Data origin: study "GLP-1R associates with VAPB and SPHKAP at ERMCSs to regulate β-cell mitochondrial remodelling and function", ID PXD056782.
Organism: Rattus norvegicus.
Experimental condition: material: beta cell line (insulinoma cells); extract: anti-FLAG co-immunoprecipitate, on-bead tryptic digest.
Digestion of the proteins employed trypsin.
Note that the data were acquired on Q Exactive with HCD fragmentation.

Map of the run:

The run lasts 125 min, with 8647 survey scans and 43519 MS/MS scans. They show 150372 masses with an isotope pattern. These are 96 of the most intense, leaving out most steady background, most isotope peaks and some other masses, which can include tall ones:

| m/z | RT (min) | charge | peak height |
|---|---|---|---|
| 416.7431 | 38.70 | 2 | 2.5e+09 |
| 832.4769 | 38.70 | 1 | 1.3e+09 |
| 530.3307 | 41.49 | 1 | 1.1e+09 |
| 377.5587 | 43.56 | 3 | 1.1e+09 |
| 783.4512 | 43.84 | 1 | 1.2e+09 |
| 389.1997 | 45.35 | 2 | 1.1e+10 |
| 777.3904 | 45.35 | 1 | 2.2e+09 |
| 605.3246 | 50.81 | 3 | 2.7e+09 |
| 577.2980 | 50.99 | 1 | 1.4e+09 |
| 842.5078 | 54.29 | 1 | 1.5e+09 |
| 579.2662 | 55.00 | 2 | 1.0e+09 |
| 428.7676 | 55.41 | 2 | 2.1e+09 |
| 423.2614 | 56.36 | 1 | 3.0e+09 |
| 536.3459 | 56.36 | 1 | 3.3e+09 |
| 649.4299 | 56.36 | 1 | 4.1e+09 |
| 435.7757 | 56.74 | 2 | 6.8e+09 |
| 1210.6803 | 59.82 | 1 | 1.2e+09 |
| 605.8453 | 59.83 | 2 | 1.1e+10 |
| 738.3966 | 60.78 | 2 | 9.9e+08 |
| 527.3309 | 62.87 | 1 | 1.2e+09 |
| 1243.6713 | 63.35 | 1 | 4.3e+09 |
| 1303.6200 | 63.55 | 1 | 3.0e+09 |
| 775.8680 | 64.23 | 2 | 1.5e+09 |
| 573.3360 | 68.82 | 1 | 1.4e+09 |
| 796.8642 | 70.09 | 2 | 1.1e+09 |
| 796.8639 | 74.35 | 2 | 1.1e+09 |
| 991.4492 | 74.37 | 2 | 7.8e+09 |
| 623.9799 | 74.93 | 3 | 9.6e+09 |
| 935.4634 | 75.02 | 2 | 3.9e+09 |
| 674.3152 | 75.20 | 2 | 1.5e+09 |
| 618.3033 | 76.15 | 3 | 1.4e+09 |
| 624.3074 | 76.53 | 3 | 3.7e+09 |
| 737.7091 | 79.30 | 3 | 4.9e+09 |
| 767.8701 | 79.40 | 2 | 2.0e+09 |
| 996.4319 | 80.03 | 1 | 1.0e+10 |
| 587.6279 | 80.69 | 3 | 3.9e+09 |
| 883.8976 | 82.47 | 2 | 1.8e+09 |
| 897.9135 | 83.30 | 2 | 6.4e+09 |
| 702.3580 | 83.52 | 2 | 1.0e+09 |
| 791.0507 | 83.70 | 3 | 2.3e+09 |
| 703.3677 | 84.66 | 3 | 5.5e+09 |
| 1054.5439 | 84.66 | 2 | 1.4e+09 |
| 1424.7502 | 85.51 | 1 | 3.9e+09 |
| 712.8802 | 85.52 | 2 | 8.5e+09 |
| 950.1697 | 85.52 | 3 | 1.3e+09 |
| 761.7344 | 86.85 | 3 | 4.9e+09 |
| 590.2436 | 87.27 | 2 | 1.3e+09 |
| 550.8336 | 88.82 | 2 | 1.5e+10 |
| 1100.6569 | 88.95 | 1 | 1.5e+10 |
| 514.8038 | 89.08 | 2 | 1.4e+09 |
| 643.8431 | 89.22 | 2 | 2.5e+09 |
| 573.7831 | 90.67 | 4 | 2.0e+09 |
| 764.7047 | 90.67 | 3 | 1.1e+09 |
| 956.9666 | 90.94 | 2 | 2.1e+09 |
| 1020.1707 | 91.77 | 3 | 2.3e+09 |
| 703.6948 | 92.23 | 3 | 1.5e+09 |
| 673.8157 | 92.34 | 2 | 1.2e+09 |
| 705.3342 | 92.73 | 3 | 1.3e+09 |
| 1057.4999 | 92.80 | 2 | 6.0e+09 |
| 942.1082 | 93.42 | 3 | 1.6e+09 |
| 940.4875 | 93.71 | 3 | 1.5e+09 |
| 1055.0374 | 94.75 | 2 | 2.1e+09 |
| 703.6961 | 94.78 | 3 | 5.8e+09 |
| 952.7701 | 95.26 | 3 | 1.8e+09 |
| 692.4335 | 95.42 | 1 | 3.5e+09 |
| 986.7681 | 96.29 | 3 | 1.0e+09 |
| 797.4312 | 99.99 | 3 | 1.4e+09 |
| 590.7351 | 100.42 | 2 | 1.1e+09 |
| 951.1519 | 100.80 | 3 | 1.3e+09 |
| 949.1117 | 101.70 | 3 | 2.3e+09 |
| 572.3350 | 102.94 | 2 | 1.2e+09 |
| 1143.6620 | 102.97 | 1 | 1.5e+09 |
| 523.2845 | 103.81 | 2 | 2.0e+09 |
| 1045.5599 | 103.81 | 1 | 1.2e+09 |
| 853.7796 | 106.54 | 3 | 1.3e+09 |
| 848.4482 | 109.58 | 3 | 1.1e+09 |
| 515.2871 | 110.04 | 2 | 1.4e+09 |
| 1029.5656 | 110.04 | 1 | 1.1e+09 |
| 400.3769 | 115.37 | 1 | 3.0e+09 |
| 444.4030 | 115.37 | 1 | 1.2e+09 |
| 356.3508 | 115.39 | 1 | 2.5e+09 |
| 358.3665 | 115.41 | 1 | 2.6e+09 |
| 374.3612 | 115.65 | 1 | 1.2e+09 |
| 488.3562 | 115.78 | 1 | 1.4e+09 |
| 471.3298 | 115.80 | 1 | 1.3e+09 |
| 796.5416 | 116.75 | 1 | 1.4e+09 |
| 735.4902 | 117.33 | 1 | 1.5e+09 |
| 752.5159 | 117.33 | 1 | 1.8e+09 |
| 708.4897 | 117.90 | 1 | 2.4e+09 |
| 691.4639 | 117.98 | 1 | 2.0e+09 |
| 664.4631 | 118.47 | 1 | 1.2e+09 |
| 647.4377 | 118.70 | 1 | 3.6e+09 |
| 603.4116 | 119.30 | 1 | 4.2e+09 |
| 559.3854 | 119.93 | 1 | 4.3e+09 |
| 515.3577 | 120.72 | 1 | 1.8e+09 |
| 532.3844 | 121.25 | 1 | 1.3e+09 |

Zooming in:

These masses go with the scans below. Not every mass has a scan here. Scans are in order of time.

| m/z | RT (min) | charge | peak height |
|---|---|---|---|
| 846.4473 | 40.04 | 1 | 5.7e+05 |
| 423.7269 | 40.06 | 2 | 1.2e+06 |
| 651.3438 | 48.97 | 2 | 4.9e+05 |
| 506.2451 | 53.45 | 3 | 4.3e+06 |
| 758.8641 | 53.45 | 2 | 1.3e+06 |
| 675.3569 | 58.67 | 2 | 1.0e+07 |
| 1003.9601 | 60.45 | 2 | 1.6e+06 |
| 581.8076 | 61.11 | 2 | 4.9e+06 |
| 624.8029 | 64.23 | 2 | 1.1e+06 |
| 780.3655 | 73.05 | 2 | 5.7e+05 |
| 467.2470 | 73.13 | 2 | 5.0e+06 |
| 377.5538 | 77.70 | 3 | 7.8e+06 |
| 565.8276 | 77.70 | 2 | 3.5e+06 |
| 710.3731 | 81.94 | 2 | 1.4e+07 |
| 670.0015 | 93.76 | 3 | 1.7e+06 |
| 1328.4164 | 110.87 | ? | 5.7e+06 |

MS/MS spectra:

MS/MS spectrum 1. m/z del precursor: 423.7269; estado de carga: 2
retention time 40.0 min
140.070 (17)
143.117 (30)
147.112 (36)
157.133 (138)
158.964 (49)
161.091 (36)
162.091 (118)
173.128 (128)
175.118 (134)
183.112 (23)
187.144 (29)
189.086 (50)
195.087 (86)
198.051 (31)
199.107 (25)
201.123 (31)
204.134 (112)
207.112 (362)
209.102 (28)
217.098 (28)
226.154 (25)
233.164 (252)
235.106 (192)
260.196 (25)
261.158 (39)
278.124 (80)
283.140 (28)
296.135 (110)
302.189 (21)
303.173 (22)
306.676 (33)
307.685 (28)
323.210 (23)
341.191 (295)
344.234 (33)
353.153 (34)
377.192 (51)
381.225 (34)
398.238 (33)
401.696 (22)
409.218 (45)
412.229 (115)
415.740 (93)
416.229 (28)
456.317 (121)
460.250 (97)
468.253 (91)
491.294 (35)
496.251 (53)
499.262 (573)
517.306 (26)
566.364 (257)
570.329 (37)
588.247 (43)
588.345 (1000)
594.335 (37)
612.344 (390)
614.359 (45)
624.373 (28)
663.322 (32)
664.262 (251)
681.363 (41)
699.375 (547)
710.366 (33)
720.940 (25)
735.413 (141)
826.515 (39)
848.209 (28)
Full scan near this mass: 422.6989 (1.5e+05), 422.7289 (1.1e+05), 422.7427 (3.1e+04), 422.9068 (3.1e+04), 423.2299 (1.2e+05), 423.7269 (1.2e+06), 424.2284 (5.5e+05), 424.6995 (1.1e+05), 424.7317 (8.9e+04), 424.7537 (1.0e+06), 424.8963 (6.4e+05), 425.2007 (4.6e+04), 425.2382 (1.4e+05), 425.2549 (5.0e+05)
Labelled peaks: y1 at 147.112, y2 at 204.134, a2 at 207.112, b2-H2O at 217.098, b2 at 235.106, internal SAH-H2O at 278.124, internal SAH at 296.135, y6++ at 306.676, y3 at 341.191, internal SAHG at 353.153, internal ISAH at 409.218, y4 at 412.229, y5 at 499.262, y6-H2O at 594.335, y6 at 612.344, y7-H2O at 681.363, y7 at 699.375
Proposed sequence: FSISAHGK (confidence 0.99)

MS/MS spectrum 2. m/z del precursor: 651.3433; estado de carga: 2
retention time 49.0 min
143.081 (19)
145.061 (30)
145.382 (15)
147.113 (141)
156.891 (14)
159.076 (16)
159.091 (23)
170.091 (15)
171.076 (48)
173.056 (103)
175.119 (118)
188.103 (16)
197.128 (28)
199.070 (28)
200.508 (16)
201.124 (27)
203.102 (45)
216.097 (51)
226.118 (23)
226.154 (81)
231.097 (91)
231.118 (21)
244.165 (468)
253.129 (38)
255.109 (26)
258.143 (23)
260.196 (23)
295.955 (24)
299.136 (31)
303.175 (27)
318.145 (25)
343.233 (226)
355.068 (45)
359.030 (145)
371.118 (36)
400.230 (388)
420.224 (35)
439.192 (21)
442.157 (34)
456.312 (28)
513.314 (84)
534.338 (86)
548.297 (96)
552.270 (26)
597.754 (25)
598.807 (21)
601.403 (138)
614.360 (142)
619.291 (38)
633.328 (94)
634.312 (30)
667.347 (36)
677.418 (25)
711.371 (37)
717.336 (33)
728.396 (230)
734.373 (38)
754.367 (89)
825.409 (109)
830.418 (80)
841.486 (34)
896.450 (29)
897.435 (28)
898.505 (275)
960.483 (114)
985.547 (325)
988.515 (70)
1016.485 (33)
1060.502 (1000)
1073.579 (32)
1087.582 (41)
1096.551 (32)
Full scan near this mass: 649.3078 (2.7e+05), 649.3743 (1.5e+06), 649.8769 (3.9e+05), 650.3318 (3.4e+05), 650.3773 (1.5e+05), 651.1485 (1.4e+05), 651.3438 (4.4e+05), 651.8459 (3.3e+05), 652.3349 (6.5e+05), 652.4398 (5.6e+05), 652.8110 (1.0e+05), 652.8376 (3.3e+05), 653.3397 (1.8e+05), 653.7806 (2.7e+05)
Labelled peaks: b2-H2O at 171.076, y1 at 175.119, internal SGL at 258.143, b3-H2O at 299.136, y2 at 303.175, y3 at 400.230, y4 at 513.314, y10-H2O++ at 548.297, y5 at 614.360, y6-NH3 at 711.371, y6 at 728.396, y7 at 841.486, y8 at 898.505, y9 at 985.547
Proposed sequence: TSQSGLNTLPQR (confidence 0.99)

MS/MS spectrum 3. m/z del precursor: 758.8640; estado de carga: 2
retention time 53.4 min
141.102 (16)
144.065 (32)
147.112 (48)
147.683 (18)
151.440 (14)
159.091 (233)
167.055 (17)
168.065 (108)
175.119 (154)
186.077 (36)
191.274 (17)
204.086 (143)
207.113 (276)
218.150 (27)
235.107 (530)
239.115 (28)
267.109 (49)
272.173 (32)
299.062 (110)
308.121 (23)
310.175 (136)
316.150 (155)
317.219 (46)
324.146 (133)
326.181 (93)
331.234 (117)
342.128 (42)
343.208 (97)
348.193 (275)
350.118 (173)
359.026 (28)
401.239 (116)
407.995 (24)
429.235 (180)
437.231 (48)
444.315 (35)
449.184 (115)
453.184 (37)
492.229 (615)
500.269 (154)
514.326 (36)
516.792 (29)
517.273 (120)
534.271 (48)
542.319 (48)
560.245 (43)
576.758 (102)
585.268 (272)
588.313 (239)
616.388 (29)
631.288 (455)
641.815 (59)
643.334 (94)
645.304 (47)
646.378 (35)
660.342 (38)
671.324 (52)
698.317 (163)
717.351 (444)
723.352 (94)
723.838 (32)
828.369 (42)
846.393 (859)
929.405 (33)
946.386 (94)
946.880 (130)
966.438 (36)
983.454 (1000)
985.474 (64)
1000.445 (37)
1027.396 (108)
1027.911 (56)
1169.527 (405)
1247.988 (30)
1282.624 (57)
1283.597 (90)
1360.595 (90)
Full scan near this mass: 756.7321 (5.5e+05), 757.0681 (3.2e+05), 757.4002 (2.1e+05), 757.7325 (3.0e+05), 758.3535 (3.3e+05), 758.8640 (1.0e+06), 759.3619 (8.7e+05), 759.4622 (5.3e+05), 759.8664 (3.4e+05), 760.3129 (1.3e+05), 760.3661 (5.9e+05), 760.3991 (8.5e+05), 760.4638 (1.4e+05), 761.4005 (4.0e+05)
Labelled peaks: Imm-W at 159.091, y1 at 175.119, a2 at 207.113, b2 at 235.107, internal HE-CO at 239.115, internal HE at 267.109, internal WH at 324.146, y3-NH3 at 326.181, y3 at 343.208, b3 at 348.193, internal LWH at 437.231, internal WHE at 453.184, y9++ at 492.229, y5 at 517.273, b4 at 534.271, y10-NH3++ at 576.758, y10++ at 585.268, y6 at 588.313, y11++ at 641.815, a5 at 643.334, b5 at 671.324, y7 at 717.351, y12++ at 723.352, y8-H2O at 828.369, y8 at 846.393, b7 at 929.405, y9-NH3 at 966.438, y9 at 983.454, b8 at 1000.445, y10 at 1169.527, y11 at 1282.624
Proposed sequence: AYLWHEEASSPAR (confidence 0.99)

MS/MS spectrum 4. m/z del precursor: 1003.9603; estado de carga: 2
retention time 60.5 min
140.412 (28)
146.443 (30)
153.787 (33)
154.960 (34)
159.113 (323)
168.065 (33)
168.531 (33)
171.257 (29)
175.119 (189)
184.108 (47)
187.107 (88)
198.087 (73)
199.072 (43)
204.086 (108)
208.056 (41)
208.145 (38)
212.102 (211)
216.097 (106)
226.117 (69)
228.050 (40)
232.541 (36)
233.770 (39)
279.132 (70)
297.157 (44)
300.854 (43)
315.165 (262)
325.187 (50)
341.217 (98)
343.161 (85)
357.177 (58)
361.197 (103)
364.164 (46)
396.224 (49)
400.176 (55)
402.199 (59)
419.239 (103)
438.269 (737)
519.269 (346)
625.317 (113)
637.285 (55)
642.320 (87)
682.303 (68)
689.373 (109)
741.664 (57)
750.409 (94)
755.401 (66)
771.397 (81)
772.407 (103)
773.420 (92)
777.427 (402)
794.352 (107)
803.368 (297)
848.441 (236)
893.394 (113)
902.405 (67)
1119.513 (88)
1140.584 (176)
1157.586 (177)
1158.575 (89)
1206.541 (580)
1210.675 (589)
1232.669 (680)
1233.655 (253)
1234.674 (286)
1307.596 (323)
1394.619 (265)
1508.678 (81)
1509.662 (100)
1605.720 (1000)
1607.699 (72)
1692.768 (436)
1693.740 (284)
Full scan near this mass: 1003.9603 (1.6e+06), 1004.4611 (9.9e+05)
Labelled peaks: a2 at 159.113, y1 at 175.119, internal PN-CO at 184.108, b2 at 187.107, internal QS-H2O at 198.087, internal PN at 212.102, internal QS at 216.097, b3-H2O at 297.157, b3 at 315.165, y2 at 361.197, b4 at 402.199, y4 at 519.269, b7-H2O at 682.303, y6 at 689.373, y15-H2O++ at 794.352, y15++ at 803.368, y17-NH3++ at 902.405, y10 at 1119.513, y11 at 1206.541, y12 at 1307.596, y13 at 1394.619, y14 at 1508.678, y15 at 1605.720, y16 at 1692.768
Proposed sequence: SVQSPNSTSDSNNGLGTWR (confidence 0.99)

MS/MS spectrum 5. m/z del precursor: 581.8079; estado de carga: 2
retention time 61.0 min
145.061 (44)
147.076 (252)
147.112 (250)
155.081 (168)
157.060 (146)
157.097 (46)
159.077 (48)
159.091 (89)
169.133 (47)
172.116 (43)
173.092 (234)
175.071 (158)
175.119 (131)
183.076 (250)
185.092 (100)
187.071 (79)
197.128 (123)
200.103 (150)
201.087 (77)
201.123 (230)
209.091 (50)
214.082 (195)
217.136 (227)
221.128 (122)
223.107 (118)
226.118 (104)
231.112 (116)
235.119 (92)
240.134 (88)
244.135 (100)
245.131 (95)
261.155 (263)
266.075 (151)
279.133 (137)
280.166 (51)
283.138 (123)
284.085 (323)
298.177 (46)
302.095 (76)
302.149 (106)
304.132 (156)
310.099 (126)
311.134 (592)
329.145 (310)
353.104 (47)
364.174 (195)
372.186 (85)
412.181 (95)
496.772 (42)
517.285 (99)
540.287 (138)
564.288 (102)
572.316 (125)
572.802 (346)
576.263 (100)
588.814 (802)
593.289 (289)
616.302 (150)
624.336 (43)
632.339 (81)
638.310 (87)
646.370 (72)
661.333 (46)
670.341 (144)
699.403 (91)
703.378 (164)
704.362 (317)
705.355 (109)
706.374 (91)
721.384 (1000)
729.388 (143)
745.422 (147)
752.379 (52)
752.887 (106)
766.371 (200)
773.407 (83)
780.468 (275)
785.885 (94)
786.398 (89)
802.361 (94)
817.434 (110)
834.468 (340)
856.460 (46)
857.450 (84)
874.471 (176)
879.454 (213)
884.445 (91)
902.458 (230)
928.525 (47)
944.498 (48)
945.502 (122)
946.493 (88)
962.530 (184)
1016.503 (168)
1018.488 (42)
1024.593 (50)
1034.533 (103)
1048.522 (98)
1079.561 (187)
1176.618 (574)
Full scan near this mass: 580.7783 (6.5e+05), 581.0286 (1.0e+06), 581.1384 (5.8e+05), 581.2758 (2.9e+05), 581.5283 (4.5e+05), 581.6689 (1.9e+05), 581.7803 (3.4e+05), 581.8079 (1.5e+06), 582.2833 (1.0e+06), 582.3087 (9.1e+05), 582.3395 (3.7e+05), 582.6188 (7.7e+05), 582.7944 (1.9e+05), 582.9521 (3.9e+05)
Labelled peaks: y1 at 147.112, a2 at 173.092, b2-H2O at 183.076, b2 at 201.087, y2 at 261.155, b3-H2O at 311.134, b3 at 329.145, y3 at 412.181, y9++ at 517.285, prec-H2O++ at 572.802, y5 at 624.336, y6-H2O at 703.378, y6-NH3 at 704.362, y6 at 721.384, y7-NH3 at 817.434, y7 at 834.468, b8-H2O at 884.445, b8 at 902.458, y8-NH3 at 945.502, y8 at 962.530, b9 at 1016.503
Proposed sequence: EAQLPVIENK plus a sodium ion in place of a proton (+21.982 Da), site not determined (confidence 0.90)

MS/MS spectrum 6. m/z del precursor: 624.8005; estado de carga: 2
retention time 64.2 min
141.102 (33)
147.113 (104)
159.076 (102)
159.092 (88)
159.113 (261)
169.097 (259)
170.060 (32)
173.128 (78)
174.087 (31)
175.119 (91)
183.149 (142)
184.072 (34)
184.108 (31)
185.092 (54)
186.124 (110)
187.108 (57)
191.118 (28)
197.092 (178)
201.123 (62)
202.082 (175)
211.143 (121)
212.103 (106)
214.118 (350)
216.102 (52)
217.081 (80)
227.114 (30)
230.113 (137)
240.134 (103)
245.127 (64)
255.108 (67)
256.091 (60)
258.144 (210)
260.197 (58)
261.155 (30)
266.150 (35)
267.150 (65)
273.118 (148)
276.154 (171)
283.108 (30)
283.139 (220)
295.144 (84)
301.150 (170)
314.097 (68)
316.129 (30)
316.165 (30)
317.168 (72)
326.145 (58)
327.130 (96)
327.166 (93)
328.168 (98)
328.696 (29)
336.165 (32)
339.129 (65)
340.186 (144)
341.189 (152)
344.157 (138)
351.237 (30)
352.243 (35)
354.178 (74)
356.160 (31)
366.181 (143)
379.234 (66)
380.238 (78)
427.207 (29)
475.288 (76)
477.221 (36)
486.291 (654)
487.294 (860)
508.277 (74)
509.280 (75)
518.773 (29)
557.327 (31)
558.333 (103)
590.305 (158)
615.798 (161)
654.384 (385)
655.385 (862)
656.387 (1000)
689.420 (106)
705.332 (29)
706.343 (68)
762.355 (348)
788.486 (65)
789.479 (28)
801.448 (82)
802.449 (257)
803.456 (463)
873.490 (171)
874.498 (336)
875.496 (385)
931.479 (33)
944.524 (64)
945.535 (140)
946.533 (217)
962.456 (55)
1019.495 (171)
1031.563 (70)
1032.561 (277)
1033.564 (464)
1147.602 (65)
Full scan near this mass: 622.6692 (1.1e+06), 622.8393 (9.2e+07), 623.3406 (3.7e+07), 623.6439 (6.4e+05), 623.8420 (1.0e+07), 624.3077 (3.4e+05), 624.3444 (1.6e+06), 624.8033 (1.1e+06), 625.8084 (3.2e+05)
Labelled peaks: no ion series assigned
Proposed sequence: no confident match

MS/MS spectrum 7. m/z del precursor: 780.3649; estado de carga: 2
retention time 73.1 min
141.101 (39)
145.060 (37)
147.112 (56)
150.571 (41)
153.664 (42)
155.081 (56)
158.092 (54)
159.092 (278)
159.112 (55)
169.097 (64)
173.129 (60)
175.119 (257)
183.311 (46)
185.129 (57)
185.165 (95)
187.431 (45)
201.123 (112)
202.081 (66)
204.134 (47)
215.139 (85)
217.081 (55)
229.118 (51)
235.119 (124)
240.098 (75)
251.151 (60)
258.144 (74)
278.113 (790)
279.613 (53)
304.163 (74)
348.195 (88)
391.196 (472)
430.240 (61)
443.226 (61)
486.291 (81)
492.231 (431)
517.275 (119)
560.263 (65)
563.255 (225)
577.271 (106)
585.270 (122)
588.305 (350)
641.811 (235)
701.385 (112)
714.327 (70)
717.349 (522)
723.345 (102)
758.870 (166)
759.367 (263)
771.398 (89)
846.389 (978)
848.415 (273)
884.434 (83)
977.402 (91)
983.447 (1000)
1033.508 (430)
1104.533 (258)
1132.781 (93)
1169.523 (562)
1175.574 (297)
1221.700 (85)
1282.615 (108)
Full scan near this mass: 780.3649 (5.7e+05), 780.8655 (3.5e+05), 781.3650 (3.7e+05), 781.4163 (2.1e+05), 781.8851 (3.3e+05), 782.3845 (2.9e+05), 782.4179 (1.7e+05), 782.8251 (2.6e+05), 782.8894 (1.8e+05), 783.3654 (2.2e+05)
Relative to scan 3, this peptide measures about 43.00 Da heavier. Recurring here: scan 3's y8, y9, y9++, y10, y10++, y11, y11++ and y12++. Shifted by that mass: scan 3's b2 to 278.113, b3 to 391.196, b4 to 577.271, b5 to 714.327.
Labelled peaks: internal PA-CO at 141.101, y1-NH3 at 158.092, Imm-W at 159.092, internal PA at 169.097, y1 at 175.119, b2 at 278.113, b3 at 391.196, y4 at 430.240, y9++ at 492.231, y5 at 517.275, b4 at 577.271, y10++ at 585.270, y6 at 588.305, y11++ at 641.811, b5 at 714.327, y7 at 717.349, y12++ at 723.345, y8 at 846.389, y9 at 983.447, y10 at 1169.523, y11 at 1282.615
Proposed sequence: (carb)-AYLWHEEASSPAR (confidence 0.90)

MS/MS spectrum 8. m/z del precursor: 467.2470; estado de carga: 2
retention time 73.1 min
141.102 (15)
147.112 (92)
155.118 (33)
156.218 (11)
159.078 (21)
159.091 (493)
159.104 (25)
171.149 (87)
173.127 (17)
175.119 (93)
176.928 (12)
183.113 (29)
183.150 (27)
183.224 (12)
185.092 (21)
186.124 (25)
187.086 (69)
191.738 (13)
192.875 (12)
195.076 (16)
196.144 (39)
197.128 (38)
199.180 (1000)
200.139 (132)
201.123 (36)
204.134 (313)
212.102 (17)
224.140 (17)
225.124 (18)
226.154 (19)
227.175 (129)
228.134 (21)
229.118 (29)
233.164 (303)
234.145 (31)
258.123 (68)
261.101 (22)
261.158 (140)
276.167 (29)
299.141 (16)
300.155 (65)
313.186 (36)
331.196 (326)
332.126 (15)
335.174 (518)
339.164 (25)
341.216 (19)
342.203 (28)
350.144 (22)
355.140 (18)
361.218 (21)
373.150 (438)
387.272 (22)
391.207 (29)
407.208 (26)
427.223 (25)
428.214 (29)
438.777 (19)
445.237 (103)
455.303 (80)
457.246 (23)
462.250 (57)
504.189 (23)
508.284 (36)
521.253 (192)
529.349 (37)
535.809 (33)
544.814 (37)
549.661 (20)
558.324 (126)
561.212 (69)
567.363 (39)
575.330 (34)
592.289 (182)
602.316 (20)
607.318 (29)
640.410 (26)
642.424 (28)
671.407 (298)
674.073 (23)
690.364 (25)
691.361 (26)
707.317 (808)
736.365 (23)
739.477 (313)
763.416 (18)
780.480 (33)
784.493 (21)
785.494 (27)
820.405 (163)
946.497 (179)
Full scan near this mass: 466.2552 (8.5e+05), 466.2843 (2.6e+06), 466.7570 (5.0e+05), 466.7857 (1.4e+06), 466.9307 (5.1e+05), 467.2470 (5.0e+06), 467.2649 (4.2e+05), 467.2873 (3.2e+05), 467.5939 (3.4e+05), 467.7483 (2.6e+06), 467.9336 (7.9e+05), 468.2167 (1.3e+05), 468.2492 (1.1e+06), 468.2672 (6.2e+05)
Labelled peaks: y1 at 147.112, Imm-W at 159.091, y2-H2O at 186.124, a2 at 199.180, internal ID-CO at 201.123, y2 at 204.134, b2 at 227.175, internal ID at 229.118, internal AW at 258.123, internal IDA at 300.155, y3 at 335.174, b3 at 342.203, internal DAW at 373.150, internal DAWM at 504.189, y4 at 521.253, y5 at 592.289, y6 at 707.317, y7 at 820.405
Proposed sequence: LIDAWMGK (confidence 0.99)

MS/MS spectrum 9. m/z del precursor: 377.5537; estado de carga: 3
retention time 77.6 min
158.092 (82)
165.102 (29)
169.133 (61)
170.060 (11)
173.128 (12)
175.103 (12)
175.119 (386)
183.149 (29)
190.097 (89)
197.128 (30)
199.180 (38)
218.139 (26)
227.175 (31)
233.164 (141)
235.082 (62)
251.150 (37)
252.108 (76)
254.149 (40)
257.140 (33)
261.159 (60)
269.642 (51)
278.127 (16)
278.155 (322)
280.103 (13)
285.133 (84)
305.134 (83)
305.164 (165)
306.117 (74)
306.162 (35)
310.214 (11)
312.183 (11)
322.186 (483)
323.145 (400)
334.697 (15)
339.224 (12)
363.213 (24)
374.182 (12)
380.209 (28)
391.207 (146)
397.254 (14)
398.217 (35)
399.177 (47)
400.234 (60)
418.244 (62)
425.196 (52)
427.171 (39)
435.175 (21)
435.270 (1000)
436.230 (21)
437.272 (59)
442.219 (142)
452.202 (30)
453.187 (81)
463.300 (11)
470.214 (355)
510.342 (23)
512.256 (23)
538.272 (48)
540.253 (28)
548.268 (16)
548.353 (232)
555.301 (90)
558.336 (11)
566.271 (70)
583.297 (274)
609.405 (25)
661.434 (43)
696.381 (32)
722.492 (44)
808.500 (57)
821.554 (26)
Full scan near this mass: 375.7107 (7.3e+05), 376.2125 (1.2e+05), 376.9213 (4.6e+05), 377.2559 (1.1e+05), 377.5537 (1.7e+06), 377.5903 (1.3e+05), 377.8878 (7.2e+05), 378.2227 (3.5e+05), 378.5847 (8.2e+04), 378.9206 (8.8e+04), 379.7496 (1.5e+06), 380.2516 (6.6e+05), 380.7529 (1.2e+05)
Labelled peaks: a2 at 158.092, y1 at 175.119, internal LI-CO at 199.180, y3++ at 218.139, internal LI at 227.175, internal FL-CO at 233.164, internal NH at 252.108, internal HF-CO at 257.140, internal FL at 261.159, internal HF at 285.133, b3-H2O at 305.134, b3-NH3 at 306.117, y2 at 322.186, b3 at 323.145, internal HFL at 398.217, internal NHF at 399.177, y3-NH3 at 418.244, y3 at 435.270, a4 at 442.219, b4-H2O at 452.202, b4-NH3 at 453.187, b4 at 470.214, internal NHFL at 512.256, y4 at 548.353, a5 at 555.301, b5-NH3 at 566.271, b5 at 583.297, y5 at 661.434, b6 at 696.381, y6 at 808.500
Proposed sequence: ANHFLILFR (confidence 0.99)
Likely also present: LPPVLVLHLK, 3+, precursor 376.92. Ions: y3 at 397.254, y5 at 609.405, y6 at 722.492, y7 at 821.554

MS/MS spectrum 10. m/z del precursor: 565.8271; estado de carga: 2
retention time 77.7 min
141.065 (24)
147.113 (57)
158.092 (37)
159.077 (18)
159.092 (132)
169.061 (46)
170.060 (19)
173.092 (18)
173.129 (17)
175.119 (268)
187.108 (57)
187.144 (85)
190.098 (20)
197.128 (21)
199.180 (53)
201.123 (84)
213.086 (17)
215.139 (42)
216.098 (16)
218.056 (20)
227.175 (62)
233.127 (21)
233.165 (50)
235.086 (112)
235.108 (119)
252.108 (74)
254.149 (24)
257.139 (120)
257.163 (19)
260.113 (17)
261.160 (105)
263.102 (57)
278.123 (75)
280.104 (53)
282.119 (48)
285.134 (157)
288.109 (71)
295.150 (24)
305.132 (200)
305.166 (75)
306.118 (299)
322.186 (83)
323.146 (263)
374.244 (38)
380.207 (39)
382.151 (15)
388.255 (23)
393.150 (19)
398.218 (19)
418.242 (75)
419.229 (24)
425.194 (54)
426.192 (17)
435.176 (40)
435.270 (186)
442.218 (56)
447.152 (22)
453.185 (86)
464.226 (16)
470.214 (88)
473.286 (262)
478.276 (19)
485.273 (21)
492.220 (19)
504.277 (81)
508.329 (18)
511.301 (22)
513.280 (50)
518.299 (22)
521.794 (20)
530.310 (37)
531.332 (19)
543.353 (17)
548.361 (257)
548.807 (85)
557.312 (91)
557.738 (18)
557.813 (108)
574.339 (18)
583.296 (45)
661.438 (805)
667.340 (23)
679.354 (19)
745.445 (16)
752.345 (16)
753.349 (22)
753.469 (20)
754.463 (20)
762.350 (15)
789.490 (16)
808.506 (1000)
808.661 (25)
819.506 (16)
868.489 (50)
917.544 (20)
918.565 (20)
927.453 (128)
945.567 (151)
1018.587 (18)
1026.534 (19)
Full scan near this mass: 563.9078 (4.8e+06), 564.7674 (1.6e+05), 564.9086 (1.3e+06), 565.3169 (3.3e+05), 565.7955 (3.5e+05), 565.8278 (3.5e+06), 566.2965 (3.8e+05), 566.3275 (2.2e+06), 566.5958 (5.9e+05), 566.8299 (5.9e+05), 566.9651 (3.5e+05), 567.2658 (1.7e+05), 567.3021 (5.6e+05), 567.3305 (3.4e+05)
The same neutral mass as scan 9, at another charge and at about the same time. The peaks in common include that scan's b3, b4, b5, y1, y2, y3, y5 and y6.
Labelled peaks: a2 at 158.092, b2-NH3 at 169.061, y1 at 175.119, internal LI-CO at 199.180, internal LI at 227.175, internal FL-CO at 233.165, internal NH at 252.108, internal HF-CO at 257.139, internal FL at 261.160, internal HF at 285.134, a3 at 295.150, b3-H2O at 305.132, b3-NH3 at 306.118, y2 at 322.186, b3 at 323.146, internal FLI at 374.244, internal HFL at 398.218, y3-NH3 at 418.242, y3 at 435.270, a4 at 442.218, b4-NH3 at 453.185, b4 at 470.214, y7++ at 473.286, internal HFLI at 511.301, y8-NH3++ at 521.794, y8++ at 530.310, y4-NH3 at 531.332, prec-NH3++ at 557.312, prec-NH3++ M+1 at 557.813, b5 at 583.296, y5 at 661.438, b6-NH3 at 679.354, y6 at 808.506, y7 at 945.567
Proposed sequence: ANHFLILFR (confidence 0.99)

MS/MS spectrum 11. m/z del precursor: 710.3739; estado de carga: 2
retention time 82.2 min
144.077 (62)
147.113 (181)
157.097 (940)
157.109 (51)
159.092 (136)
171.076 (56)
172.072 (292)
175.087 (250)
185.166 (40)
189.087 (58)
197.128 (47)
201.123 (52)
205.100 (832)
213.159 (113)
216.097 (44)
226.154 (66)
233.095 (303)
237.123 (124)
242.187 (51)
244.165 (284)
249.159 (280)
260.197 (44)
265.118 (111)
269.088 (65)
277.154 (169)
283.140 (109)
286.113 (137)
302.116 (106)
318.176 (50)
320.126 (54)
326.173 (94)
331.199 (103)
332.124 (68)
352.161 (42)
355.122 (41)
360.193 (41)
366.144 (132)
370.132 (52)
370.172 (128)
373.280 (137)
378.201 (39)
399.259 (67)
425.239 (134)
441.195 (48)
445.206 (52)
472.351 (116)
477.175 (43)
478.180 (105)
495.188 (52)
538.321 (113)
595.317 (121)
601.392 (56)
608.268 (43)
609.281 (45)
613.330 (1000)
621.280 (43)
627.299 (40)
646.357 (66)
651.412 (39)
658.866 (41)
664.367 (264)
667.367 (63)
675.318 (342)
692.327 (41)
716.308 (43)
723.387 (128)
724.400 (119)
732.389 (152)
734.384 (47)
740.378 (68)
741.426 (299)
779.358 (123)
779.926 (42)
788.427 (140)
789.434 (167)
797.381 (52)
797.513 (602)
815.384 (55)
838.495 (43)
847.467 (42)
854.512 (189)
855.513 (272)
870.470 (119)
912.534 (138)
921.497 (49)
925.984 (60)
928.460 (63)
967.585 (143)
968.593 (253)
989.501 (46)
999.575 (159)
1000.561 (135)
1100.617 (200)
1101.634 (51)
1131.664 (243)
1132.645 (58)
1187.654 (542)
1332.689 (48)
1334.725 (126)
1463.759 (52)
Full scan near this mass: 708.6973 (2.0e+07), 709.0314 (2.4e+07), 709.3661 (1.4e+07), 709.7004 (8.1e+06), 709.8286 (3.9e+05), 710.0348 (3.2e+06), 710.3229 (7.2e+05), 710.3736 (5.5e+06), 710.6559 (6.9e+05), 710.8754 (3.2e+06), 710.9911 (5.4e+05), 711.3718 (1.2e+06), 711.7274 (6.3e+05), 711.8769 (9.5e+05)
Labelled peaks: y1 at 147.113, a2 at 205.100, b2 at 233.095, y2-H2O at 242.187, y2 at 260.197, b3-H2O at 302.116, b3 at 320.126, internal PVE at 326.173, y3 at 373.280, y7++ at 399.259, internal PVEV at 425.239, internal DPVE at 441.195, y4 at 472.351, internal PVEVL at 538.321, y5 at 601.392, y7 at 797.513, y8 at 912.534, y9 at 999.575, y10 at 1100.617, y11 at 1187.654
Proposed sequence: TMSTSDPVEVLIK (confidence 0.99)

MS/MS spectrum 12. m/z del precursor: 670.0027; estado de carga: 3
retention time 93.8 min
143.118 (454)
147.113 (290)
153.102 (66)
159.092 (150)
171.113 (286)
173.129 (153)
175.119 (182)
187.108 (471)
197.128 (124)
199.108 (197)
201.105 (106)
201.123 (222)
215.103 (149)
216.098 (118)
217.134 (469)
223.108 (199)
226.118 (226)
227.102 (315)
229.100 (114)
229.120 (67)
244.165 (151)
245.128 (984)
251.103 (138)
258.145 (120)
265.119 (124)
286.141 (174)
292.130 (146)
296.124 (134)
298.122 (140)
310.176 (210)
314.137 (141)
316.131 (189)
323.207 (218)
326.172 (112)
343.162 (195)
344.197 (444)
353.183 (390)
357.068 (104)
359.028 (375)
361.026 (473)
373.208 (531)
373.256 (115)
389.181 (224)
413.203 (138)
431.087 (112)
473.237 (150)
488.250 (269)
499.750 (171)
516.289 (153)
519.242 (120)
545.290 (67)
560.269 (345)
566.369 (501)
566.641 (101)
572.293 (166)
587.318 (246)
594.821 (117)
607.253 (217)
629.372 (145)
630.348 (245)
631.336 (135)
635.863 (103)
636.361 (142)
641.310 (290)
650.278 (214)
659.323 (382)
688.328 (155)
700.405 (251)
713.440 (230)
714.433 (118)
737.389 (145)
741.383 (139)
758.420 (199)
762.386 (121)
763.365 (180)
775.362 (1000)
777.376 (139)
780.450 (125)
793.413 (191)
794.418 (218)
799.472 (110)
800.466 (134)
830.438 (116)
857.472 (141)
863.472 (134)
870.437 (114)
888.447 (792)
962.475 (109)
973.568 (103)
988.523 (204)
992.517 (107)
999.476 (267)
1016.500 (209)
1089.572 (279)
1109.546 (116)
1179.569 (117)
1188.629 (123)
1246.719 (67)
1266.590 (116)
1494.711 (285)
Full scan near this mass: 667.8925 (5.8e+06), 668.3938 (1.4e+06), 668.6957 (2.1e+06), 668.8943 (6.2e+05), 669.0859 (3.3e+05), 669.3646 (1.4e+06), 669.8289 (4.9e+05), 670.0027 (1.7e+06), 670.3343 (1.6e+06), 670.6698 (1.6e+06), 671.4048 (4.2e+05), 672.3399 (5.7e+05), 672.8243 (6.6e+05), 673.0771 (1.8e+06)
Labelled peaks: a2 at 143.118, y1 at 147.113, b2-H2O at 153.102, b2 at 171.113, internal PMS-H2O at 298.122, y2 at 310.176, internal PMS at 316.131, internal VPF at 344.197, y3 at 473.237, y8-H2O++ at 499.750, y4 at 560.269, internal PFVPM at 572.293, internal PMSYQ at 607.253, internal PFVPMS at 659.323, y5 at 688.328, y6 at 775.362, y7-H2O at 870.437, y7 at 888.447, y8-NH3 at 999.476, y8 at 1016.500, y9 at 1179.569, y10 at 1266.590, y12 at 1494.711
Proposed sequence: AVPFVPMSYQLSQSYYK (confidence 0.99)

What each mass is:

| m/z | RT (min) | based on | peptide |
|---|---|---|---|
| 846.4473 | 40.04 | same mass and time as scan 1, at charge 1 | FSISAHGK |
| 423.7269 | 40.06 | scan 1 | FSISAHGK |
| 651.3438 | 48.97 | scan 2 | TSQSGLNTLPQR |
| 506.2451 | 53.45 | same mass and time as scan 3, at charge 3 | AYLWHEEASSPAR |
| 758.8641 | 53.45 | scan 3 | AYLWHEEASSPAR |
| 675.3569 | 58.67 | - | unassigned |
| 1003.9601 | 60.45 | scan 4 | SVQSPNSTSDSNNGLGTWR |
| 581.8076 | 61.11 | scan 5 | EAQLPVIENK with a sodium ion in place of a proton (+21.982 Da) (unlocalised) |
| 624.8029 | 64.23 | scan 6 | unassigned |
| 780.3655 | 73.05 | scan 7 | (carb)-AYLWHEEASSPAR |
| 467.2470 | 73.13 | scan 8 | LIDAWMGK |
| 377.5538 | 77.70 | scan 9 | ANHFLILFR |
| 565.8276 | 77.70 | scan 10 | ANHFLILFR |
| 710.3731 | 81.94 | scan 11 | TMSTSDPVEVLIK |
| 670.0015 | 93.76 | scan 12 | AVPFVPMSYQLSQSYYK |
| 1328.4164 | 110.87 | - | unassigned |